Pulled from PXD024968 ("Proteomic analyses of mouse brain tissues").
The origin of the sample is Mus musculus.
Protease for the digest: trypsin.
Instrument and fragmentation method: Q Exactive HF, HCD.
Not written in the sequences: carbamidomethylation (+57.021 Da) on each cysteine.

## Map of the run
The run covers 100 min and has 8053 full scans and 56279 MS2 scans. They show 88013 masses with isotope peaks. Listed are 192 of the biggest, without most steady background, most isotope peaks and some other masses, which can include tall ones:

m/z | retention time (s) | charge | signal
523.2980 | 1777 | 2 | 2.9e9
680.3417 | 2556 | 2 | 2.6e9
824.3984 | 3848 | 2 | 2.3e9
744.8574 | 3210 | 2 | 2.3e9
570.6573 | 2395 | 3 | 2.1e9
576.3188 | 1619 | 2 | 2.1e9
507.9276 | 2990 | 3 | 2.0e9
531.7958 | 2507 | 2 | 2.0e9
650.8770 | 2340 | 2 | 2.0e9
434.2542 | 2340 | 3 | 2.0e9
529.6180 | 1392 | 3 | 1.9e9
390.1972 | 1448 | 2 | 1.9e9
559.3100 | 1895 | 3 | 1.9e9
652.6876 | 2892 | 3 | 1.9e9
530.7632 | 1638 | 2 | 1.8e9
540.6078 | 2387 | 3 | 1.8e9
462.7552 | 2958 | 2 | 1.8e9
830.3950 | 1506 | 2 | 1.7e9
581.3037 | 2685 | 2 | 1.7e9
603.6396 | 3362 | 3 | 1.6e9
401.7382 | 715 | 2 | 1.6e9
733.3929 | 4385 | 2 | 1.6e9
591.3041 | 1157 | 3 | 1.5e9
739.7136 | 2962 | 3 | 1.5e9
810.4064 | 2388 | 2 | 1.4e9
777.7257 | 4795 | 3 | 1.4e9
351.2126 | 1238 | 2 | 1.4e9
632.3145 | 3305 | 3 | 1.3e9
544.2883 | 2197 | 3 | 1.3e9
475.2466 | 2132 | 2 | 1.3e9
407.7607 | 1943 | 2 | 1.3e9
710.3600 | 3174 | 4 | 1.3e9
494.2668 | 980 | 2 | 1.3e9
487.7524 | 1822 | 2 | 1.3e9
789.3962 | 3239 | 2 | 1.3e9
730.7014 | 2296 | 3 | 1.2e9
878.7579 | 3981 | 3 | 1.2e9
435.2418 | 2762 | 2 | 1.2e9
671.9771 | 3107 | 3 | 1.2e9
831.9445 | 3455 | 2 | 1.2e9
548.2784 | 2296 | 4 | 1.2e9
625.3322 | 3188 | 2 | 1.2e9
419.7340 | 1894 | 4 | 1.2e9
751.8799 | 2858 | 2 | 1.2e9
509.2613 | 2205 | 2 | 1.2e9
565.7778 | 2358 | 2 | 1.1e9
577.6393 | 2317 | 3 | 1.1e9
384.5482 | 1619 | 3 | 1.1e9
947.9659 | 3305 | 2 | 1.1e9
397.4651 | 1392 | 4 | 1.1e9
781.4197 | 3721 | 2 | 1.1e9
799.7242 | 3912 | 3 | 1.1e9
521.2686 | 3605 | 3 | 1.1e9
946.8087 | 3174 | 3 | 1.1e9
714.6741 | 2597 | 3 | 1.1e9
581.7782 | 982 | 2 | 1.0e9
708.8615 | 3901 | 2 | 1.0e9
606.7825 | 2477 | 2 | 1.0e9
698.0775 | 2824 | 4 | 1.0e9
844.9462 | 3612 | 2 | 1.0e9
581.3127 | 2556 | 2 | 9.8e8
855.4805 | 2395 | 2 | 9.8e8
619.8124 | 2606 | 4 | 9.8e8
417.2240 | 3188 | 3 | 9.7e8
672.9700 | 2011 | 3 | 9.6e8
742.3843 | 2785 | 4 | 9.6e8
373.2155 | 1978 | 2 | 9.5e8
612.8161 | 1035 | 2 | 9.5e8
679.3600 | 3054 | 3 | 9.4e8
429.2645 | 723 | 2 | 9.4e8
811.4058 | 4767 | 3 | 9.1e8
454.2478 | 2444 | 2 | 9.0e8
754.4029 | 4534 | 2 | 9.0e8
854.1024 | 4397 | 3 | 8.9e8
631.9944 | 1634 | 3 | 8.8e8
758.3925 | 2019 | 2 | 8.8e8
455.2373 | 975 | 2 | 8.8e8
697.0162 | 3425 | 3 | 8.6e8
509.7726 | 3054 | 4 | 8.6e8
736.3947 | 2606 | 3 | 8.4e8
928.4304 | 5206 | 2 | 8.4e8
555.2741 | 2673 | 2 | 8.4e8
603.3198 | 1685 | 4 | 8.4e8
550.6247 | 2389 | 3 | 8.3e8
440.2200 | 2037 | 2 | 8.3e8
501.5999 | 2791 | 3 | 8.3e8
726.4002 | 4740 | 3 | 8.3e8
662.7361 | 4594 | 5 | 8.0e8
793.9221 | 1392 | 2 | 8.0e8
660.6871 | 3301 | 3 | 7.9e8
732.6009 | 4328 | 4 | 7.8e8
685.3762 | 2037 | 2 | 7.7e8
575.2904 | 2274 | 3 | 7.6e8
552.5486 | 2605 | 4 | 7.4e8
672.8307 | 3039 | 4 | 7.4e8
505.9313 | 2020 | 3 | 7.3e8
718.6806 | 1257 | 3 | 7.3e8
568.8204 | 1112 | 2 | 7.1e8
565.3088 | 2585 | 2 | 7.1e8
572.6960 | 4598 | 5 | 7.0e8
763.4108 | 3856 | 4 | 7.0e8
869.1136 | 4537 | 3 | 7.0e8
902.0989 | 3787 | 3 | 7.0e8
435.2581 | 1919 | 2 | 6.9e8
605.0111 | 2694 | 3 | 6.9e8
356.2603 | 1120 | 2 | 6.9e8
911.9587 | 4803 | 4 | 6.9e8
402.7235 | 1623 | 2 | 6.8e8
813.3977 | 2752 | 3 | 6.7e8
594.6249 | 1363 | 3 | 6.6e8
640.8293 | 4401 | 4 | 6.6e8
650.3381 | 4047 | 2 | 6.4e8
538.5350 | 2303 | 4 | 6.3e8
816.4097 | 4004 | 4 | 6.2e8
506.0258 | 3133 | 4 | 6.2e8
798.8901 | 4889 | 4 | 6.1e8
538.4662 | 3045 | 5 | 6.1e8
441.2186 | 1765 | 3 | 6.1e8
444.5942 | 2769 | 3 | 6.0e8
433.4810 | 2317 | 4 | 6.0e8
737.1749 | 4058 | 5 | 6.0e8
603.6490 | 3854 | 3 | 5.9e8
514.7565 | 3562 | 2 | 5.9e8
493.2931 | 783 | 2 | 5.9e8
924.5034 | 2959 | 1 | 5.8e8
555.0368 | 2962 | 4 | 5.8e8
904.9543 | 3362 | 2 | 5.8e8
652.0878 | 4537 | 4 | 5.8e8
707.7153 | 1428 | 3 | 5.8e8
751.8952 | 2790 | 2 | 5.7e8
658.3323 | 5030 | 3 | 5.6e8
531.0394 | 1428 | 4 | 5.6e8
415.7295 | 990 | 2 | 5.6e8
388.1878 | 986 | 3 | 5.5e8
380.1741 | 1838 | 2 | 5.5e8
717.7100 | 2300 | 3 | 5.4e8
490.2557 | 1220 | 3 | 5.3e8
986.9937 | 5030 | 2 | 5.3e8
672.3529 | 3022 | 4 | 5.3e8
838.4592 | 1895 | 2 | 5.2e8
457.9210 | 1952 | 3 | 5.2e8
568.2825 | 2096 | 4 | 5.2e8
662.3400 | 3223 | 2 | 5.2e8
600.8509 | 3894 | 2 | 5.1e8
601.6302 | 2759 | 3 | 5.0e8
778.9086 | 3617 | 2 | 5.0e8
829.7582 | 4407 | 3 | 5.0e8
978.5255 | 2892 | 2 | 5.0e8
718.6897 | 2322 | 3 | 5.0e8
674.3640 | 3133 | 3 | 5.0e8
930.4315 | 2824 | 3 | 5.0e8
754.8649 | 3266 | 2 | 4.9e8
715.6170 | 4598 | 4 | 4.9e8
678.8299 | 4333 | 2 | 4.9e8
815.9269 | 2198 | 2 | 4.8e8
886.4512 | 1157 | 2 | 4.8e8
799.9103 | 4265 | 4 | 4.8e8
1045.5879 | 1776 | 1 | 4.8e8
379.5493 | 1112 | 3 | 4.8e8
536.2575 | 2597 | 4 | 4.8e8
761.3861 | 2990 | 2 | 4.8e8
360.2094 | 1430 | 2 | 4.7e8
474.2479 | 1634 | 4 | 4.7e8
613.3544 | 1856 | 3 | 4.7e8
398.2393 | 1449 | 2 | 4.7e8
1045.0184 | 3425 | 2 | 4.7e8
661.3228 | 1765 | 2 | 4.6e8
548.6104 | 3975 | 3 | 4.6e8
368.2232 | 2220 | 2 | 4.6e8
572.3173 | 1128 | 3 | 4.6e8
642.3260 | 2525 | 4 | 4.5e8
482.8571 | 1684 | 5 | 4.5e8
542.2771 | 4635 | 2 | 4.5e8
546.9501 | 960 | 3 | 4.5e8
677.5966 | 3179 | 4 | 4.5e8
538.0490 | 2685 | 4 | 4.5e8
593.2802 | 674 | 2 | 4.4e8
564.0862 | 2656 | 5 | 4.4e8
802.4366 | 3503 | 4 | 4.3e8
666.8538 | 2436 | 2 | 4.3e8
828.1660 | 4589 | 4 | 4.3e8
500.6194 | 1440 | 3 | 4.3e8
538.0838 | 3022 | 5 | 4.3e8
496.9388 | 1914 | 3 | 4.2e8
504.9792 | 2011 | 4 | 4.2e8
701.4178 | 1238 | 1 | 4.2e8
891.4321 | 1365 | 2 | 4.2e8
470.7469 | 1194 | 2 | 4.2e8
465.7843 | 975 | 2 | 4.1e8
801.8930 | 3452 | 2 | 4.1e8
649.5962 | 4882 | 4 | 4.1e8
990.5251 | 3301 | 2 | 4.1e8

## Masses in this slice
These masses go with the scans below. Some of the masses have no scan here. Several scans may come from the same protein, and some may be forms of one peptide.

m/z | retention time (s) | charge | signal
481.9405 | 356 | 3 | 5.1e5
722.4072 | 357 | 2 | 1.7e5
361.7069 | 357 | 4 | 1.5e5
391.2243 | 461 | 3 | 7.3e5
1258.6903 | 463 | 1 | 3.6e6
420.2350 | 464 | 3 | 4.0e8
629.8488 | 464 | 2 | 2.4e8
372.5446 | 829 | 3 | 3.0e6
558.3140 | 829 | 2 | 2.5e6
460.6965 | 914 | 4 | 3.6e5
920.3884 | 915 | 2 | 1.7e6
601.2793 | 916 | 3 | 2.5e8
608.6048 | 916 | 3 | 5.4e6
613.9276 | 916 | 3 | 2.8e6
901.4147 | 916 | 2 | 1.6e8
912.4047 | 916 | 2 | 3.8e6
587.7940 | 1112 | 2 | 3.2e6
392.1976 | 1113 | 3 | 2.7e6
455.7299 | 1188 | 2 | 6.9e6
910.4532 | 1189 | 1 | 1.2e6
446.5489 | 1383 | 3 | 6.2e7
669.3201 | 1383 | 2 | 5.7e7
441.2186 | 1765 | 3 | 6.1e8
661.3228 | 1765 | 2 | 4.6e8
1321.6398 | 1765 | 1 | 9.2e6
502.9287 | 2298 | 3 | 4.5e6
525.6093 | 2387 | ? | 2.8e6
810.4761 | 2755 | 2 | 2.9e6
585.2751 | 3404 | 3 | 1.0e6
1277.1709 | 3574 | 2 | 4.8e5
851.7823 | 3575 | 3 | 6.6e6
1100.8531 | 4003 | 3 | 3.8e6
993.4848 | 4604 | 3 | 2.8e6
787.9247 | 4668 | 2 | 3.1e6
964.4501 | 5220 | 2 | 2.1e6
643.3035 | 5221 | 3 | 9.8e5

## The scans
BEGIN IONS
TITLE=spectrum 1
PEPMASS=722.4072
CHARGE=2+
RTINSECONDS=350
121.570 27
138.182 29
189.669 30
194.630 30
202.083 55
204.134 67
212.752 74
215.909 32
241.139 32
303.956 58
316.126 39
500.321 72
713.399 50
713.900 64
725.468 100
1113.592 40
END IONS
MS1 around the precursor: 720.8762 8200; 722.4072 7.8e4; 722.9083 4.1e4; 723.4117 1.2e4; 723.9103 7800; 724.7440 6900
Peak labels: 725.468 = y_7, 500.321 = y_5, 204.134 = y_2, 713.900 = parent-NH3++, 202.083 = b_2, 713.399 = parent-H2O++, 316.126 = b_3
What it could be:
  SNNFQKPKPAKGK (90%)
Protein: Myosin-4 (Myh4, Q5SX39) (or a close relative)

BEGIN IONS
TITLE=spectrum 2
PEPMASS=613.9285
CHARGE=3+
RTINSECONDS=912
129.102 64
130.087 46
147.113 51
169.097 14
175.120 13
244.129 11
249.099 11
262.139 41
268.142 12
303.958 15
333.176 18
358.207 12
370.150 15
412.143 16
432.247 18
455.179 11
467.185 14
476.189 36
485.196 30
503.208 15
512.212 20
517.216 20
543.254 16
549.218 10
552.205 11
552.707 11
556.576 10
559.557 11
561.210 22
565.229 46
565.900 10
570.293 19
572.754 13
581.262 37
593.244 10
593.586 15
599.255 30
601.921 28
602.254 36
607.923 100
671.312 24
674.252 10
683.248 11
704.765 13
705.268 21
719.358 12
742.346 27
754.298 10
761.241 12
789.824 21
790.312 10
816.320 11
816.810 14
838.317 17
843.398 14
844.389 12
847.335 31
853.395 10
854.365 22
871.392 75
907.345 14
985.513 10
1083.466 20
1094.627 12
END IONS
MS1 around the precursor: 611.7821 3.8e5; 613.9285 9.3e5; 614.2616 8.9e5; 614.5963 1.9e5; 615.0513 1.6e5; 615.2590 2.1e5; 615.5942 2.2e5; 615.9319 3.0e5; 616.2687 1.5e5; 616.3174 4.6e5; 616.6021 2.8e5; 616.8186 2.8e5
Peak labels: 607.923 = parent-H2O+++, 871.392 = b_7, 129.102 = y_1-H2O, 147.113 = y_1, 130.087 = y_1-NH3, 262.139 = y_2, 476.189 = y_9-H2O++, 847.335 = b_15++, 485.196 = y_9++, 599.255 = y_5, 742.346 = b_6, 671.312 = b_5, 854.365 = b_7-NH3, 705.268 = y_13-NH3++, 789.824 = b_14++, 1083.466 = b_9, 432.247 = y_4, 333.176 = y_3, 838.317 = b_15-H2O++, 543.254 = b_4, 370.150 = y_7-H2O++, 843.398 = a_7, 704.765 = b_12++, 268.142 = b_2-NH3, 244.129 = y_2-H2O, 754.298 = b_13++, 853.395 = b_7-H2O
What it could be:
  QREEQAEPDGTEVADK, carrying a potassium ion in place of a proton (+37.956 Da) at an undetermined site (90%)
Protein: Myosin-4 (Myh4, Q5SX39) (or a close relative)

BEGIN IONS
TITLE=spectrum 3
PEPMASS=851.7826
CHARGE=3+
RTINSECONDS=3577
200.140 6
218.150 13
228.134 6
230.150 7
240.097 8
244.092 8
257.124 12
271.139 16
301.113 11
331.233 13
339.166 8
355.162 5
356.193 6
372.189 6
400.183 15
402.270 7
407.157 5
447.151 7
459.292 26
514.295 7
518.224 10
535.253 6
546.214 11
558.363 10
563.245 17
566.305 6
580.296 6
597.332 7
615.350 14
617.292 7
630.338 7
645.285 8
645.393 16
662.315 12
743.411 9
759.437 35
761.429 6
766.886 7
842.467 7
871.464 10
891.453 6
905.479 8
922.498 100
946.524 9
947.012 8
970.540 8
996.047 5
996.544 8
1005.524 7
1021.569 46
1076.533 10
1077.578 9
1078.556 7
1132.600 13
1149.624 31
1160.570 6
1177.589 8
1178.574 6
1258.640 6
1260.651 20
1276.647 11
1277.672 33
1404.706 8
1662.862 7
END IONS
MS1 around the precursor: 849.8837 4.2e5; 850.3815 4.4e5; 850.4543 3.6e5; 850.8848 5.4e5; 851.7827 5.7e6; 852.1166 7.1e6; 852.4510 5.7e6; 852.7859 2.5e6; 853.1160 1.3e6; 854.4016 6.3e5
Peak labels: 922.498 = y_9, 1021.569 = y_10, 759.437 = y_8, 1277.672 = y_12, 1149.624 = y_11, 459.292 = y_5, 1260.651 = y_12-NH3, 563.245 = b_5, 271.139 = b_3, 645.393 = y_7, 400.183 = b_4, 218.150 = y_2, 331.233 = y_3, 1132.600 = y_11-NH3, 257.124 = internal-QQ, 662.315 = b_6, 546.214 = b_5-NH3, 301.113 = internal-GNE, 1276.647 = b_12, 1076.533 = b_10, 558.363 = y_6, 1077.578 = y_20++, 946.524 = y_18++, 1177.589 = b_11, 244.092 = internal-NE, 645.285 = b_6-NH3, 905.479 = y_9-NH3, 1404.706 = b_13, 996.544 = y_19++ isotope, 630.338 = y_12-H2O++, 766.886 = b_14++, 230.150 = y_5++, 1662.862 = y_16, 402.270 = y_4, 372.189 = a_4, 566.305 = y_11-H2O++, 228.134 = internal-VQ, 535.253 = a_5, 1258.640 = b_12-H2O, 580.296 = b_11-H2O++, 356.193 = internal-VQQ, 1160.570 = b_11-NH3, 200.140 = y_2-H2O, 891.453 = b_8, 996.047 = y_19++, 407.157 = internal-NEY
What it could be:
  VGNEYVTKGQTVQQVYNSVGALAK (99%)
Protein: Myosin-4 (Myh4, Q5SX39) (or a close relative)

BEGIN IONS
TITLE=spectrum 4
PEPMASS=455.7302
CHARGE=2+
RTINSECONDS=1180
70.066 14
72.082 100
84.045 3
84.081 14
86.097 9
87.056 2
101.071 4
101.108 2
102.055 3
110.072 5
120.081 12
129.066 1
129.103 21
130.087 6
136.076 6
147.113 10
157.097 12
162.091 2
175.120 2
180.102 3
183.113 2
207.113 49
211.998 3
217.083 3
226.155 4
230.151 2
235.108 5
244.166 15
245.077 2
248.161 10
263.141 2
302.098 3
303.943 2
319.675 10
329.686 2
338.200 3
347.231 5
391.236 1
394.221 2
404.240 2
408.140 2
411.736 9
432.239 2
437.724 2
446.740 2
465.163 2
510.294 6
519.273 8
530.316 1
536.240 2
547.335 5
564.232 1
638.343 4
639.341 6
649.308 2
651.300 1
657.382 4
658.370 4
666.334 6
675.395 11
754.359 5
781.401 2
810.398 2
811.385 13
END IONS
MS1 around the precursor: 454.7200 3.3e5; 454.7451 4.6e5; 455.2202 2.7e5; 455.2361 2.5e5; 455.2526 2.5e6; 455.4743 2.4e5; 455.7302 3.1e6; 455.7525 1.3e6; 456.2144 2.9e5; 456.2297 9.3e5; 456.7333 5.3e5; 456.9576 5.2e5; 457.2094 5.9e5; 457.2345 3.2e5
Peak labels: 72.082 = Imm-V, 129.103 = a_2, 84.081 = Imm-K-NH3, 811.385 = y_7, 157.097 = b_2, 248.161 = y_2, 147.113 = y_1, 136.076 = Imm-Y, 510.294 = y_4, 130.087 = y_1-NH3, 639.341 = y_5, 347.231 = y_3, 754.359 = y_6, 84.045 = Imm-E-H2O, 217.083 = internal-N[Deamidated]E-CO, 102.055 = Imm-E, 302.098 = internal-GN[Deamidated]E, 230.151 = y_2-H2O, 408.140 = internal-N[Deamidated]EY, 536.240 = a_5, 101.108 = Imm-K, 245.077 = internal-N[Deamidated]E, 263.141 = internal-YV, 465.163 = internal-GN[Deamidated]EY, 564.232 = b_5
What it could be:
  VGN[Deamidated]EYVTK (99%)
Protein: Myosin-4 (Myh4, Q5SX39) (or a close relative)

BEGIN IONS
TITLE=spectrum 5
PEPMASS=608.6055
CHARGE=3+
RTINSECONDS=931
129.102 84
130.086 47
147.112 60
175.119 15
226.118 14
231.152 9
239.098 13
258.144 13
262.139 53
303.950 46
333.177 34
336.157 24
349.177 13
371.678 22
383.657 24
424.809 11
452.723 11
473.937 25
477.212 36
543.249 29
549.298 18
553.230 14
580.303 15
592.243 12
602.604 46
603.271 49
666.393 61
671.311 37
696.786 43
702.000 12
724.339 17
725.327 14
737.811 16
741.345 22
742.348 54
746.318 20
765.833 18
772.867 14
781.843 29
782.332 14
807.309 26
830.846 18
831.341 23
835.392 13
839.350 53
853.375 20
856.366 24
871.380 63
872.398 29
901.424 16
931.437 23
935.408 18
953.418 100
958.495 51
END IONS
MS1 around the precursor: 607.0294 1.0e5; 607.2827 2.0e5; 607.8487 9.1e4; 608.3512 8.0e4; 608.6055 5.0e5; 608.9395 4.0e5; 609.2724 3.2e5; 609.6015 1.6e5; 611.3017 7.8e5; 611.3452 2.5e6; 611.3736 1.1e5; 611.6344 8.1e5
Compared with scan 2, this peptide measures about 15.97 Da lighter. The peaks in common include scan 2's b_4, b_5, b_6, y_1, y_2 and y_3. Shifted by that mass, divided by the ion's charge: scan 2's b_12++ to 696.786, b_13++ to 746.318, b_14++ to 781.843, b_15++ to 839.350, y_9++ to 477.212.
Peak labels: 953.418 = y_9, 129.102 = y_1-H2O, 147.112 = y_1, 742.348 = b_6, 839.350 = b_15++, 262.139 = y_2, 130.086 = y_1-NH3, 602.604 = parent-H2O+++, 696.786 = b_12++, 671.311 = b_5, 477.212 = y_9++, 333.177 = y_3, 781.843 = b_14++, 543.249 = b_4, 856.366 = y_8, 336.157 = b_5++, 831.341 = b_15-NH3++ isotope, 371.678 = b_6++, 746.318 = b_13++, 853.375 = b_7-H2O, 935.408 = y_9-H2O, 830.846 = b_15-NH3++, 724.339 = b_6-H2O, 737.811 = b_13-NH3++, 725.327 = b_6-NH3, 553.230 = b_9++
What it could be:
  QREEQAEPDGTEVADK with a sodium ion in place of a proton (+21.982 Da) (unlocalised) (90%)
Protein: Myosin-4 (Myh4, Q5SX39) (or a close relative)

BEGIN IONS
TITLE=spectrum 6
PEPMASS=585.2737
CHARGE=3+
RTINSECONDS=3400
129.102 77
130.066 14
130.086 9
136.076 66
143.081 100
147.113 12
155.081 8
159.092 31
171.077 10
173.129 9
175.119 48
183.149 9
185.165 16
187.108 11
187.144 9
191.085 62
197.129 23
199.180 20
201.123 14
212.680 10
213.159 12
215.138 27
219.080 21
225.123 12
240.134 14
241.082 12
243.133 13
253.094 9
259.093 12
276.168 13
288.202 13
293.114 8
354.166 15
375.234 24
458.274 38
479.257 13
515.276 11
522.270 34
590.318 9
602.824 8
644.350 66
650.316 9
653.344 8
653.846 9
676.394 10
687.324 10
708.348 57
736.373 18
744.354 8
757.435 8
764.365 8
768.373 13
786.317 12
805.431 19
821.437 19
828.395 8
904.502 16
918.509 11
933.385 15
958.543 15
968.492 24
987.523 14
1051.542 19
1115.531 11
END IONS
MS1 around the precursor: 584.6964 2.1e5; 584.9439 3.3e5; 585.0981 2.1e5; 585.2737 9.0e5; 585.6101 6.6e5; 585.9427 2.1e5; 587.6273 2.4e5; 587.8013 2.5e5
Peak labels: 644.350 = y_5-CH4SO, 136.076 = Imm-Y, 191.085 = a_2, 708.348 = y_5, 175.119 = y_1, 458.274 = y_4-CH4SO, 522.270 = y_4, 159.092 = Imm-W, 968.492 = y_7, 375.234 = y_3, 219.080 = b_2, 821.437 = y_6, 1051.542 = y_8-CH4SO, 736.373 = y_11-CH4SO++, 904.502 = y_7-CH4SO, 933.385 = b_7, 768.373 = y_11++, 276.168 = y_2, 786.317 = b_6, 1115.531 = y_8, 757.435 = y_6-CH4SO
What it could be:
  SMYEKM[Oxidation]FLWM[Oxidation]VTR (99%)
Protein: Myosin-4 (Myh4, Q5SX39)

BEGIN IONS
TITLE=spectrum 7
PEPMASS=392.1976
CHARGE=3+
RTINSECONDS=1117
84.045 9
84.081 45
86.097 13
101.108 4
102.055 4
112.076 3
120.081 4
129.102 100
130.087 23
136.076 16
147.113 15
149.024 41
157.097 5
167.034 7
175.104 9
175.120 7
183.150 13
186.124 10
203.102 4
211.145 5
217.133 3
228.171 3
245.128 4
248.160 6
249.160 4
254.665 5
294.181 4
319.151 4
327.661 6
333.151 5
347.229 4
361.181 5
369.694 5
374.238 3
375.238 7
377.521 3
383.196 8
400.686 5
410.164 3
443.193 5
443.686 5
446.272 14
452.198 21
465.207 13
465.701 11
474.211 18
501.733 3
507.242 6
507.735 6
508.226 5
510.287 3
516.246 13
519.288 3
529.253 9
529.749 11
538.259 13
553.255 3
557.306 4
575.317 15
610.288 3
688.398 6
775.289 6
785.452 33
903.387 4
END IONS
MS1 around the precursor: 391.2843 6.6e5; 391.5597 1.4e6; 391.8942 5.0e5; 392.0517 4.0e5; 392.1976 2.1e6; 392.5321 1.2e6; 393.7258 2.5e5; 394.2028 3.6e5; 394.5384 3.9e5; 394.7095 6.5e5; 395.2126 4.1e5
Compared with scan 4, the neutral mass is about 264.13 Da heavier. Recurring here: that scan's y_1, y_2, y_3 and y_4.
Peak labels: 129.102 = y_1-H2O, 84.081 = Imm-K-NH3, 130.087 = y_1-NH3, 474.211 = y_8++, 136.076 = Imm-Y, 147.113 = y_1, 465.207 = y_8-H2O++, 538.259 = y_9++, 529.749 = y_9-NH3++, 465.701 = y_8-NH3++, 529.253 = y_9-H2O++, 248.160 = y_2, 211.145 = b_2-NH3, 333.151 = b_6++, 101.108 = Imm-K, 347.229 = y_3, 510.287 = y_4, 228.171 = b_2
What it could be:
  VKVGNEYVTK and a calcium ion in place of two protons (+37.947 Da), position not fixed by the fragments (90%)
Protein: Myosin-4 (Myh4, Q5SX39) (or a close relative)

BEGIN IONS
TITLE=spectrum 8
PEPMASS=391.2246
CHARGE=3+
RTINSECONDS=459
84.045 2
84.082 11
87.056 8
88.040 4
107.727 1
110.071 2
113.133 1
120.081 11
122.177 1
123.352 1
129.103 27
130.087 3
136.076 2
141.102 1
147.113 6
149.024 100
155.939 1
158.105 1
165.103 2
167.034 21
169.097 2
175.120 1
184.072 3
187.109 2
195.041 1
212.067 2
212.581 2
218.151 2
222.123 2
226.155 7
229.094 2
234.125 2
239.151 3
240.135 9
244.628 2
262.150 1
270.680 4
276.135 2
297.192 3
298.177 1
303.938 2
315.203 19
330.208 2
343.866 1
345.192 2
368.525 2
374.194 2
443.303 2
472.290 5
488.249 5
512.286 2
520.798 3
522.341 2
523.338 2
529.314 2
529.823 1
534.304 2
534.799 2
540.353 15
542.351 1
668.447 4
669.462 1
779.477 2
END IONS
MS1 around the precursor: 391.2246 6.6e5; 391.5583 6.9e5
Peak labels: 129.103 = y_1-H2O, 315.203 = y_3, 540.353 = y_5, 120.081 = Imm-F, 84.082 = Imm-K-NH3, 87.056 = a_1, 147.113 = y_1, 472.290 = y_8++, 270.680 = y_5++, 668.447 = y_6, 130.087 = y_1-NH3, 297.192 = y_3-H2O, 520.798 = y_9-NH3++, 229.094 = b_2, 218.151 = y_2, 529.314 = y_9++, 84.045 = Imm-Q-NH3, 443.303 = y_4, 779.477 = y_7-NH3, 212.067 = b_2-NH3, 158.105 = y_3++, 298.177 = y_3-NH3
What it could be:
  NNFQKPKPAK (99%)
Protein: Myosin-4 (Myh4, Q5SX39) (or a close relative)

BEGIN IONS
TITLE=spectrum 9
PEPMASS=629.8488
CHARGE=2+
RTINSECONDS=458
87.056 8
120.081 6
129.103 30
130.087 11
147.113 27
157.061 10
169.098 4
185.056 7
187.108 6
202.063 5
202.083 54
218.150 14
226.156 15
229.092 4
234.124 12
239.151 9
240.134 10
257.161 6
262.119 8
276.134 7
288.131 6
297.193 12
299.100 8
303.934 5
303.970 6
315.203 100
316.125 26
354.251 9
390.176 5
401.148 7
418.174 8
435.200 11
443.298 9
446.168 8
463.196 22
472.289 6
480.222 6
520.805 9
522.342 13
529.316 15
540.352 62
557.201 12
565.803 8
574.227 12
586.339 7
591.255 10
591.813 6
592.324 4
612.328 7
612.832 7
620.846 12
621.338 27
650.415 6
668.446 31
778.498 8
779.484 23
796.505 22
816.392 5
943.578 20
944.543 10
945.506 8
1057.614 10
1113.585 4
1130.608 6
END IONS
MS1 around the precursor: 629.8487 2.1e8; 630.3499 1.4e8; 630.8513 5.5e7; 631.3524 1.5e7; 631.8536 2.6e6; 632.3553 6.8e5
Compared with scan 8, the neutral mass is about 87.03 Da heavier. Recurring here: scan 8's y_1, y_2, y_3, y_4, y_5, y_6, y_8++ and y_9++. Shifted by that mass: scan 8's b_2 to 316.125 (b_3 here).
Peak labels: 315.203 = y_3, 540.352 = y_5, 202.083 = b_2, 668.446 = y_6, 129.103 = y_1-H2O, 147.113 = y_1, 621.338 = parent-NH3++, 316.125 = b_3, 779.484 = y_7-NH3, 796.505 = y_7, 463.196 = b_4, 943.578 = y_8, 226.156 = internal-KP, 529.316 = y_9++, 218.150 = y_2, 620.846 = parent-H2O++, 234.124 = internal-NF-CO, 574.227 = b_5-NH3, 297.193 = y_3-H2O, 435.200 = a_4, 130.087 = y_1-NH3, 591.255 = b_5, 1057.614 = y_9, 354.251 = internal-KPK, 520.805 = y_9-NH3++, 443.298 = y_4, 299.100 = b_3-NH3, 446.168 = b_4-NH3, 262.119 = internal-NF, 87.056 = Imm-N, 586.339 = y_10++, 185.056 = b_2-NH3, 276.134 = internal-FQ, 120.081 = Imm-F, 288.131 = a_3, 472.289 = y_8++, 257.161 = internal-QK, 390.176 = internal-NFQ, 816.392 = b_7, 169.098 = internal-PA, 229.092 = internal-NN
What it could be:
  SNNFQKPKPAK (99%)
Protein: Myosin-4 (Myh4, Q5SX39) (or a close relative)

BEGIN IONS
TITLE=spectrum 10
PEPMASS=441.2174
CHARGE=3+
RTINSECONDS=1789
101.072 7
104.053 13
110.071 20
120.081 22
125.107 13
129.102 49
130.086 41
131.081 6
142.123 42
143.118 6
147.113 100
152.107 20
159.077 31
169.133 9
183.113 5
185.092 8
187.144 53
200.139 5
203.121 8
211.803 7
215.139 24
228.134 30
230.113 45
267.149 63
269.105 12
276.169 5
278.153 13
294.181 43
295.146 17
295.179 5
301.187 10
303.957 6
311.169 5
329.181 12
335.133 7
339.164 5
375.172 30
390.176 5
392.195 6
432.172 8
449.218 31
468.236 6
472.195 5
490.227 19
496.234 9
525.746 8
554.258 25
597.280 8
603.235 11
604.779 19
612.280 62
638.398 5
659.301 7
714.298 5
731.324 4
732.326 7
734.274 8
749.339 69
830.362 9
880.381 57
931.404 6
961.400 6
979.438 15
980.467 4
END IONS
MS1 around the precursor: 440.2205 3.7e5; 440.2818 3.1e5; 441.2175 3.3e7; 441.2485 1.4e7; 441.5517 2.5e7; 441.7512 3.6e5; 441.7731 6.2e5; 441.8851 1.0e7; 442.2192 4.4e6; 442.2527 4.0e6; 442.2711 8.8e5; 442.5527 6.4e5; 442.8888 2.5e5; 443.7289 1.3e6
Peak labels: 147.113 = y_1, 749.339 = y_6, 612.280 = y_5, 880.381 = y_7, 187.144 = a_2, 129.102 = y_1-H2O, 230.113 = internal-TGA, 130.086 = y_1-NH3, 449.218 = y_4, 159.077 = internal-TG, 228.134 = internal-GAV, 375.172 = y_6++, 554.258 = y_10++, 215.139 = b_2, 110.071 = Imm-H, 604.779 = y_11++, 490.227 = y_8++, 104.053 = Imm-M, 278.153 = y_2, 329.181 = internal-TGAV, 269.105 = internal-MH, 432.172 = internal-MHY, 525.746 = y_9++, 335.133 = internal-YGN, 131.081 = internal-TG-CO, 392.195 = y_3, 472.195 = internal-HYGN
What it could be:
  LTGAVMHYGNMK (99%)
Protein: Myosin-4 (Myh4, Q5SX39) (or a close relative)

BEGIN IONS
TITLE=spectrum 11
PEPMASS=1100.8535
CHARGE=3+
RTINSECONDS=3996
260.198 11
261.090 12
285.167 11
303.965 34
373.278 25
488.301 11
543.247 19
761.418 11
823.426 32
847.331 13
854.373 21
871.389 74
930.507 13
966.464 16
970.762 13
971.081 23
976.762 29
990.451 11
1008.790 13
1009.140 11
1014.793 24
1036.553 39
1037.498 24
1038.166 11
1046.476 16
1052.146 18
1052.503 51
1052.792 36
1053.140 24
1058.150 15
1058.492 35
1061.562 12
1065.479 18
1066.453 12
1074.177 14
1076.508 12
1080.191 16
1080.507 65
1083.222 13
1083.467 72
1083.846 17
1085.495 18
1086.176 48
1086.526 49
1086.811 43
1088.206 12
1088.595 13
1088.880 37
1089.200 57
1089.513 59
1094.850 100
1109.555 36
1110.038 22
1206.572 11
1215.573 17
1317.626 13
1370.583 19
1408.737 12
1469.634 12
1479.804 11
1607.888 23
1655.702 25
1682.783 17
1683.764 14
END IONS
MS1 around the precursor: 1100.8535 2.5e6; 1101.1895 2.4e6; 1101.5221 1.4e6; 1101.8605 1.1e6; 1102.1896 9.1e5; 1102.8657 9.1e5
Peak labels: 1094.850 = parent-H2O+++, 871.389 = b_7, 1083.467 = b_9, 1109.555 = y_21++, 373.278 = y_3, 1607.888 = y_15, 854.373 = b_7-NH3, 1370.583 = b_12, 543.247 = b_4, 1065.479 = b_9-H2O, 1215.573 = y_23++, 847.331 = b_15++, 1469.634 = b_13, 1066.453 = b_9-NH3, 285.167 = b_2, 260.198 = y_2, 1206.572 = y_23-H2O++, 1479.804 = y_14, 488.301 = y_4
What it could be:
  QREEQAEPDGTEVADKAAYLTSLNSADLLK plus a calcium ion in place of two protons (+37.947 Da), site not determined (40%)
Protein: Myosin-4 (Myh4, Q5SX39), if the peptide is right

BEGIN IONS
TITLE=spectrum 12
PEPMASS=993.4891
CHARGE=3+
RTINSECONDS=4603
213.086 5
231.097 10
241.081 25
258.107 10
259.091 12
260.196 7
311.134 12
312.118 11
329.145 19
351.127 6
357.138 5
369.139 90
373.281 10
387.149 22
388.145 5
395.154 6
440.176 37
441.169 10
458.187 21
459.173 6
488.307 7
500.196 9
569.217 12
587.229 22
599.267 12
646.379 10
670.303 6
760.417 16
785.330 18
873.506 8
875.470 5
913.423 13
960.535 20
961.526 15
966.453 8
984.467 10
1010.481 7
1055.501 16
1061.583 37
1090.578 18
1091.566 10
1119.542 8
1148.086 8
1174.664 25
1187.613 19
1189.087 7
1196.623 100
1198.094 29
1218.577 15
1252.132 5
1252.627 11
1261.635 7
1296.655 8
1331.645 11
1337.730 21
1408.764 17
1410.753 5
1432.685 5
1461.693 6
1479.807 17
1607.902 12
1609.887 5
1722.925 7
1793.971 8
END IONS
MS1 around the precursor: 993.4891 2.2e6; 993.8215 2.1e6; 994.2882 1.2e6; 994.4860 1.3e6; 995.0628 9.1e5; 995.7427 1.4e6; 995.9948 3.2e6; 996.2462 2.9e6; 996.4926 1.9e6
Peak labels: 1196.623 = y_23++, 369.139 = b_3-H2O, 1061.583 = y_10, 440.176 = b_4-H2O, 1174.664 = y_11, 241.081 = b_2-H2O, 387.149 = b_3, 587.229 = b_5, 458.187 = b_4, 1337.730 = y_12, 960.535 = y_9, 1187.613 = y_23-H2O++, 329.145 = internal-EQA, 1090.578 = y_21++, 1479.807 = y_14, 1408.764 = y_13, 760.417 = y_7, 259.091 = b_2, 569.217 = b_5-H2O, 1607.902 = y_15, 311.134 = internal-EQA-H2O, 599.267 = internal-PDGTEV, 1252.627 = y_24-NH3++, 231.097 = a_2, 646.379 = y_6, 373.281 = y_3, 258.107 = internal-EQ, 500.196 = internal-PDGTE, 873.506 = y_8, 1148.086 = y_22++, 1296.655 = y_25++, 1793.971 = y_17, 260.196 = y_2, 1722.925 = y_16, 488.307 = y_4, 1252.132 = y_24-H2O++, 213.086 = internal-PD, 388.145 = internal-NSAD
What it could be:
  EEQAEPDGTEVADKAAYLTSLNSADLLK (99%)
Protein: Myosin-4 (Myh4, Q5SX39)

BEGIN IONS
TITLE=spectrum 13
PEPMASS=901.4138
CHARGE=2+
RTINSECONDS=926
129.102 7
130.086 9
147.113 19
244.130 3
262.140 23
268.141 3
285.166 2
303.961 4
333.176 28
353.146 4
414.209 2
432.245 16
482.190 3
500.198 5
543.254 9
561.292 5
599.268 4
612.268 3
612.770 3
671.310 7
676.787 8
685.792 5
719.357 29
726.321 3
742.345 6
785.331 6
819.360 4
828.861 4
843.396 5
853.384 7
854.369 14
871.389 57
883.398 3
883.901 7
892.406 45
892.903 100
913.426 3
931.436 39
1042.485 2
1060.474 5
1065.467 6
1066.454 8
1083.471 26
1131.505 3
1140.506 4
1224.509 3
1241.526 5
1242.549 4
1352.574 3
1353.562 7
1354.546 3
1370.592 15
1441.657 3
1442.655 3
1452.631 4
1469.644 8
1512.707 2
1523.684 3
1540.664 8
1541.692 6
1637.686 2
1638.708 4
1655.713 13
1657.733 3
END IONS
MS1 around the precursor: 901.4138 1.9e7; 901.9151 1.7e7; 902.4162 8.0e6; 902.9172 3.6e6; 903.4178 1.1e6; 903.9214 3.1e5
Against scan 5, this peptide measures about 21.98 Da lighter. The peaks in common include scan 5's b_4, b_5, b_6, y_1, y_2 and y_3. Shifted by that mass, divided by the ion's charge: scan 5's b_12++ to 685.792, y_9 to 931.436.
Peak labels: 892.903 = parent-NH3++, 871.389 = b_7, 892.406 = parent-H2O++, 931.436 = y_9, 719.357 = y_7, 333.176 = y_3, 1083.471 = b_9, 262.140 = y_2, 147.113 = y_1, 432.245 = y_4, 1370.592 = b_12, 854.369 = b_7-NH3, 1655.713 = b_15, 543.254 = b_4, 130.086 = y_1-NH3, 1469.644 = b_13, 676.787 = b_12-H2O++, 1540.664 = b_14, 1066.454 = b_9-NH3, 853.384 = b_7-H2O, 671.310 = b_5, 129.102 = y_1-H2O, 1353.562 = b_12-NH3, 742.345 = b_6, 1065.467 = b_9-H2O, 843.396 = a_7, 500.198 = internal-PDGTE, 685.792 = b_12++, 1060.474 = y_10, 561.292 = y_5, 1241.526 = b_11, 599.268 = internal-PDGTEV, 1242.549 = y_12-NH3, 819.360 = b_15-H2O++, 1638.708 = b_15-NH3, 1452.631 = b_13-NH3, 1140.506 = b_10, 828.861 = y_15-NH3++, 913.426 = y_9-H2O, 1442.655 = a_13 isotope, 244.130 = y_2-H2O, 1352.574 = b_12-H2O, 1131.505 = y_11, 1441.657 = a_13, 726.321 = b_13-H2O++, 268.141 = b_2-NH3, 612.770 = b_11-H2O++ isotope, 612.268 = b_11-H2O++, 1224.509 = b_11-NH3, 1637.686 = b_15-H2O, 285.166 = b_2, 414.209 = b_3
What it could be:
  QREEQAEPDGTEVADK (99%)
Protein: Myosin-4 (Myh4, Q5SX39) (or a close relative)

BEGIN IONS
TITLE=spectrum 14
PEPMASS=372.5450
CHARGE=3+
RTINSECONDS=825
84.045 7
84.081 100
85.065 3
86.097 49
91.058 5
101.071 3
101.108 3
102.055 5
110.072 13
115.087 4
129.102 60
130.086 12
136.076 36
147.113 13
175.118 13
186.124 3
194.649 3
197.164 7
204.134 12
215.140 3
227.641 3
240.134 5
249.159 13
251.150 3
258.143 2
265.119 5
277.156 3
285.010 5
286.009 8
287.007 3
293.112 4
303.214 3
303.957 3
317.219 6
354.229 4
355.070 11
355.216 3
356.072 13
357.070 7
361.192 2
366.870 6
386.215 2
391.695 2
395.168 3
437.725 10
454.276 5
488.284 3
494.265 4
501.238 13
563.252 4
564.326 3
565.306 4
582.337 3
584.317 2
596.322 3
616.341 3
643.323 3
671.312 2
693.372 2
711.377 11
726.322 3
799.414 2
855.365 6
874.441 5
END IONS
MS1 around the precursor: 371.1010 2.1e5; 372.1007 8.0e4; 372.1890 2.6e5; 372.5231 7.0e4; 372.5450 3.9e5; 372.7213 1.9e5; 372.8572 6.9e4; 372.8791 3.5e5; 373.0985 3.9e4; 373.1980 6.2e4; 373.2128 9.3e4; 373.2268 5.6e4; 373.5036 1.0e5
Peak labels: 84.081 = Imm-K-NH3, 129.102 = y_1-H2O, 86.097 = Imm-L/I, 136.076 = Imm-Y, 147.113 = y_1, 110.072 = Imm-H, 204.134 = y_2, 130.086 = y_1-NH3, 711.377 = y_6, 437.725 = y_7++, 84.045 = Imm-E-H2O, 366.870 = parent-NH3+++, 317.219 = y_3, 874.441 = y_7, 454.276 = y_4, 102.055 = Imm-E, 565.306 = y_5-NH3, 494.265 = y_8++, 101.108 = a_1, 582.337 = y_5, 186.124 = y_2-H2O, 227.641 = y_4++, 395.168 = internal-EQH, 101.071 = Imm-Q, 799.414 = b_6, 391.695 = b_6-NH3++, 693.372 = y_6-H2O
What it could be:
  KLYEQHLGK (99%)
Protein: Myosin-4 (Myh4, Q5SX39) (or a close relative)

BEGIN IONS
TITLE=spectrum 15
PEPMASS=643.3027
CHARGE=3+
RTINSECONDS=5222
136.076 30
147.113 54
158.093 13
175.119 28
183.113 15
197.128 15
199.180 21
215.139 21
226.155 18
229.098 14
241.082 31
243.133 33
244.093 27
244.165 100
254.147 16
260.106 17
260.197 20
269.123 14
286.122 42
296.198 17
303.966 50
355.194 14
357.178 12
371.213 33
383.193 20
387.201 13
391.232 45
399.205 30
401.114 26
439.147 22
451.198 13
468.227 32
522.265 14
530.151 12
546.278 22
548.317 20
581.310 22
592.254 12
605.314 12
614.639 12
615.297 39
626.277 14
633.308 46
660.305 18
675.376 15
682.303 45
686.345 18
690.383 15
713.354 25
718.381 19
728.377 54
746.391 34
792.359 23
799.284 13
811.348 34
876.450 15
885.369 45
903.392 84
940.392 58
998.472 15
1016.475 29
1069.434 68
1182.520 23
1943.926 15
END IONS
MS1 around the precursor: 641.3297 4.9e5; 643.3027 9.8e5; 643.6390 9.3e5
Peak labels: 244.165 = y_2, 1069.434 = y_8, 940.392 = y_7, 728.377 = b_7-H2O, 147.113 = y_1, 633.308 = b_6, 391.232 = y_3, 682.303 = y_5, 286.122 = b_3, 615.297 = b_6-H2O, 746.391 = b_7, 811.348 = y_6, 371.213 = a_4, 243.133 = internal-LE, 399.205 = b_4, 1182.520 = y_9, 439.147 = internal-CMF, 546.278 = b_5, 215.139 = internal-LE-CO, 226.155 = y_2-H2O, 229.098 = b_2, 605.314 = a_6
What it could be:
  PMGIFSILEEECMFPK (99%)
Protein: Myosin-4 (Myh4, Q5SX39) (or a close relative)

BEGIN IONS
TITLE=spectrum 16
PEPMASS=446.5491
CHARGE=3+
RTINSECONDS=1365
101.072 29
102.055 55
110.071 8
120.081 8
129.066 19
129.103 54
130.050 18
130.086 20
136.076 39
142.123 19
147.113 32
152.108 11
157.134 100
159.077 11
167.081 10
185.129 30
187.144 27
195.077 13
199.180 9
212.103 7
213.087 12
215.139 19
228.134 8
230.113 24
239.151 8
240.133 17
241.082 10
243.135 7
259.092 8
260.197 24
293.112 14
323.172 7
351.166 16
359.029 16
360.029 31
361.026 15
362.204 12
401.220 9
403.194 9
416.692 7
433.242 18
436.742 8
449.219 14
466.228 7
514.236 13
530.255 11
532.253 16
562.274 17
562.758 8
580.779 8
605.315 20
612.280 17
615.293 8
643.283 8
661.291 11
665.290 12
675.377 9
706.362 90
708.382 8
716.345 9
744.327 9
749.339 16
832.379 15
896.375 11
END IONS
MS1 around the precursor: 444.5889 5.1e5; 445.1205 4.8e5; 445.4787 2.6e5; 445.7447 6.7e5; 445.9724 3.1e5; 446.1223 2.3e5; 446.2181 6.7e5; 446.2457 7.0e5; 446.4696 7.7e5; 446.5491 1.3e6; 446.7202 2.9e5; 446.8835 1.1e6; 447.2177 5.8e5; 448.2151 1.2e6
Compared with scan 10, this peptide measures about 16.00 Da heavier. Shared peaks include scan 10's b_2, y_1, y_4, y_5 and y_6. Shifted by that mass: that scan's y_7 to 896.375.
Peak labels: 129.103 = y_1-H2O, 136.076 = Imm-Y, 147.113 = y_1, 187.144 = a_2, 130.086 = y_1-NH3, 215.139 = b_2, 612.280 = y_5, 749.339 = y_6, 832.379 = y_7-CH4SO, 449.219 = y_4, 896.375 = y_7, 110.071 = Imm-H
What it could be:
  LTGAVM[Oxidation]HYGNMK (99%)
Protein: Myosin-4 (Myh4, Q5SX39) (or a close relative)

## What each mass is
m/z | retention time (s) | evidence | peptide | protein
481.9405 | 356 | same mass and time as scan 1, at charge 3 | SNNFQKPKPAKGK | Myh4 (or a close relative)
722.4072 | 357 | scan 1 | SNNFQKPKPAKGK | Myh4 (or a close relative)
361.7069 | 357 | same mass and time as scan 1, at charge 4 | SNNFQKPKPAKGK | Myh4 (or a close relative)
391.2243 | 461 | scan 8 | NNFQKPKPAK | Myh4 (or a close relative)
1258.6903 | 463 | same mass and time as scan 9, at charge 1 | SNNFQKPKPAK | Myh4 (or a close relative)
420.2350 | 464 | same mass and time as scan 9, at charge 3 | SNNFQKPKPAK | Myh4 (or a close relative)
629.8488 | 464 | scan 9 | SNNFQKPKPAK | Myh4 (or a close relative)
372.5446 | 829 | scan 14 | KLYEQHLGK | Myh4 (or a close relative)
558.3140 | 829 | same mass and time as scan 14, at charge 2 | KLYEQHLGK | Myh4 (or a close relative)
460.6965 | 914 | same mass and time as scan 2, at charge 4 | QREEQAEPDGTEVADK and a potassium ion in place of a proton (+37.956 Da), position not fixed by the fragments | Myh4 (or a close relative)
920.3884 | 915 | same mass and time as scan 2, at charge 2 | QREEQAEPDGTEVADK and a potassium ion in place of a proton (+37.956 Da), position not fixed by the fragments | Myh4 (or a close relative)
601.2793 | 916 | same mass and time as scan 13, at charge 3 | QREEQAEPDGTEVADK | Myh4 (or a close relative)
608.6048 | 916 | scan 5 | QREEQAEPDGTEVADK with a sodium ion in place of a proton (+21.982 Da); the site is not settled | Myh4 (or a close relative)
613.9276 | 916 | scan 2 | QREEQAEPDGTEVADK and a potassium ion in place of a proton (+37.956 Da), position not fixed by the fragments | Myh4 (or a close relative)
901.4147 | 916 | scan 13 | QREEQAEPDGTEVADK | Myh4 (or a close relative)
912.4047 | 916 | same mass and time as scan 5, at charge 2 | QREEQAEPDGTEVADK + a sodium ion in place of a proton (+21.982 Da) (site open) | Myh4 (or a close relative)
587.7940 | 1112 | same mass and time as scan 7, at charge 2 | VKVGNEYVTK with a calcium ion in place of two protons (+37.947 Da) (unlocalised) | Myh4 (or a close relative)
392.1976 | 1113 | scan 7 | VKVGNEYVTK plus a calcium ion in place of two protons (+37.947 Da), site not determined | Myh4 (or a close relative)
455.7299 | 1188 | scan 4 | VGN[Deamidated]EYVTK | Myh4 (or a close relative)
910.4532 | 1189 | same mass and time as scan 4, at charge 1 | VGN[Deamidated]EYVTK | Myh4 (or a close relative)
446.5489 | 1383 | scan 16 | LTGAVM[Oxidation]HYGNMK | Myh4 (or a close relative)
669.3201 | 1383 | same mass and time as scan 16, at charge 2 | LTGAVM[Oxidation]HYGNMK | Myh4 (or a close relative)
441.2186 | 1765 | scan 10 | LTGAVMHYGNMK | Myh4 (or a close relative)
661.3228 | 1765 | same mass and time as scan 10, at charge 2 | LTGAVMHYGNMK | Myh4 (or a close relative)
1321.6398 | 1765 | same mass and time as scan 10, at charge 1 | LTGAVMHYGNMK | Myh4 (or a close relative)
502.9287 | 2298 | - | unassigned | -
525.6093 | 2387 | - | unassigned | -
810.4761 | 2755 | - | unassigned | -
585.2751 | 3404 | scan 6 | SMYEKM[Oxidation]FLWM[Oxidation]VTR | Myh4
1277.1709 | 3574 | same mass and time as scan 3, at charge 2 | VGNEYVTKGQTVQQVYNSVGALAK | Myh4 (or a close relative)
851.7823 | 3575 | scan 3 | VGNEYVTKGQTVQQVYNSVGALAK | Myh4 (or a close relative)
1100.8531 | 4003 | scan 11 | QREEQAEPDGTEVADKAAYLTSLNSADLLK with a calcium ion in place of two protons (+37.947 Da); the site is not settled (only a guess) | Myh4, if the peptide is right
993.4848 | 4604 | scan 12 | EEQAEPDGTEVADKAAYLTSLNSADLLK | Myh4
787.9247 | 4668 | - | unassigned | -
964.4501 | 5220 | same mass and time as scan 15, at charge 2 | PMGIFSILEEECMFPK | Myh4 (or a close relative)
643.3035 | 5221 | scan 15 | PMGIFSILEEECMFPK | Myh4 (or a close relative)

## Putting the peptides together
- Scans 1, 2, 3, 4, 5, 6, 7, 8, 9, 10, 12, 13, 14, 15 and 16: 12 peptides of Myosin-4 (Myh4, Q5SX39). These scans cover residues 355-366, 371-400, 407-445, 530-545 and 554-575 of its 1939 residues. 10 of the peptides could also come from a close relative. Scan 11 may belong here too.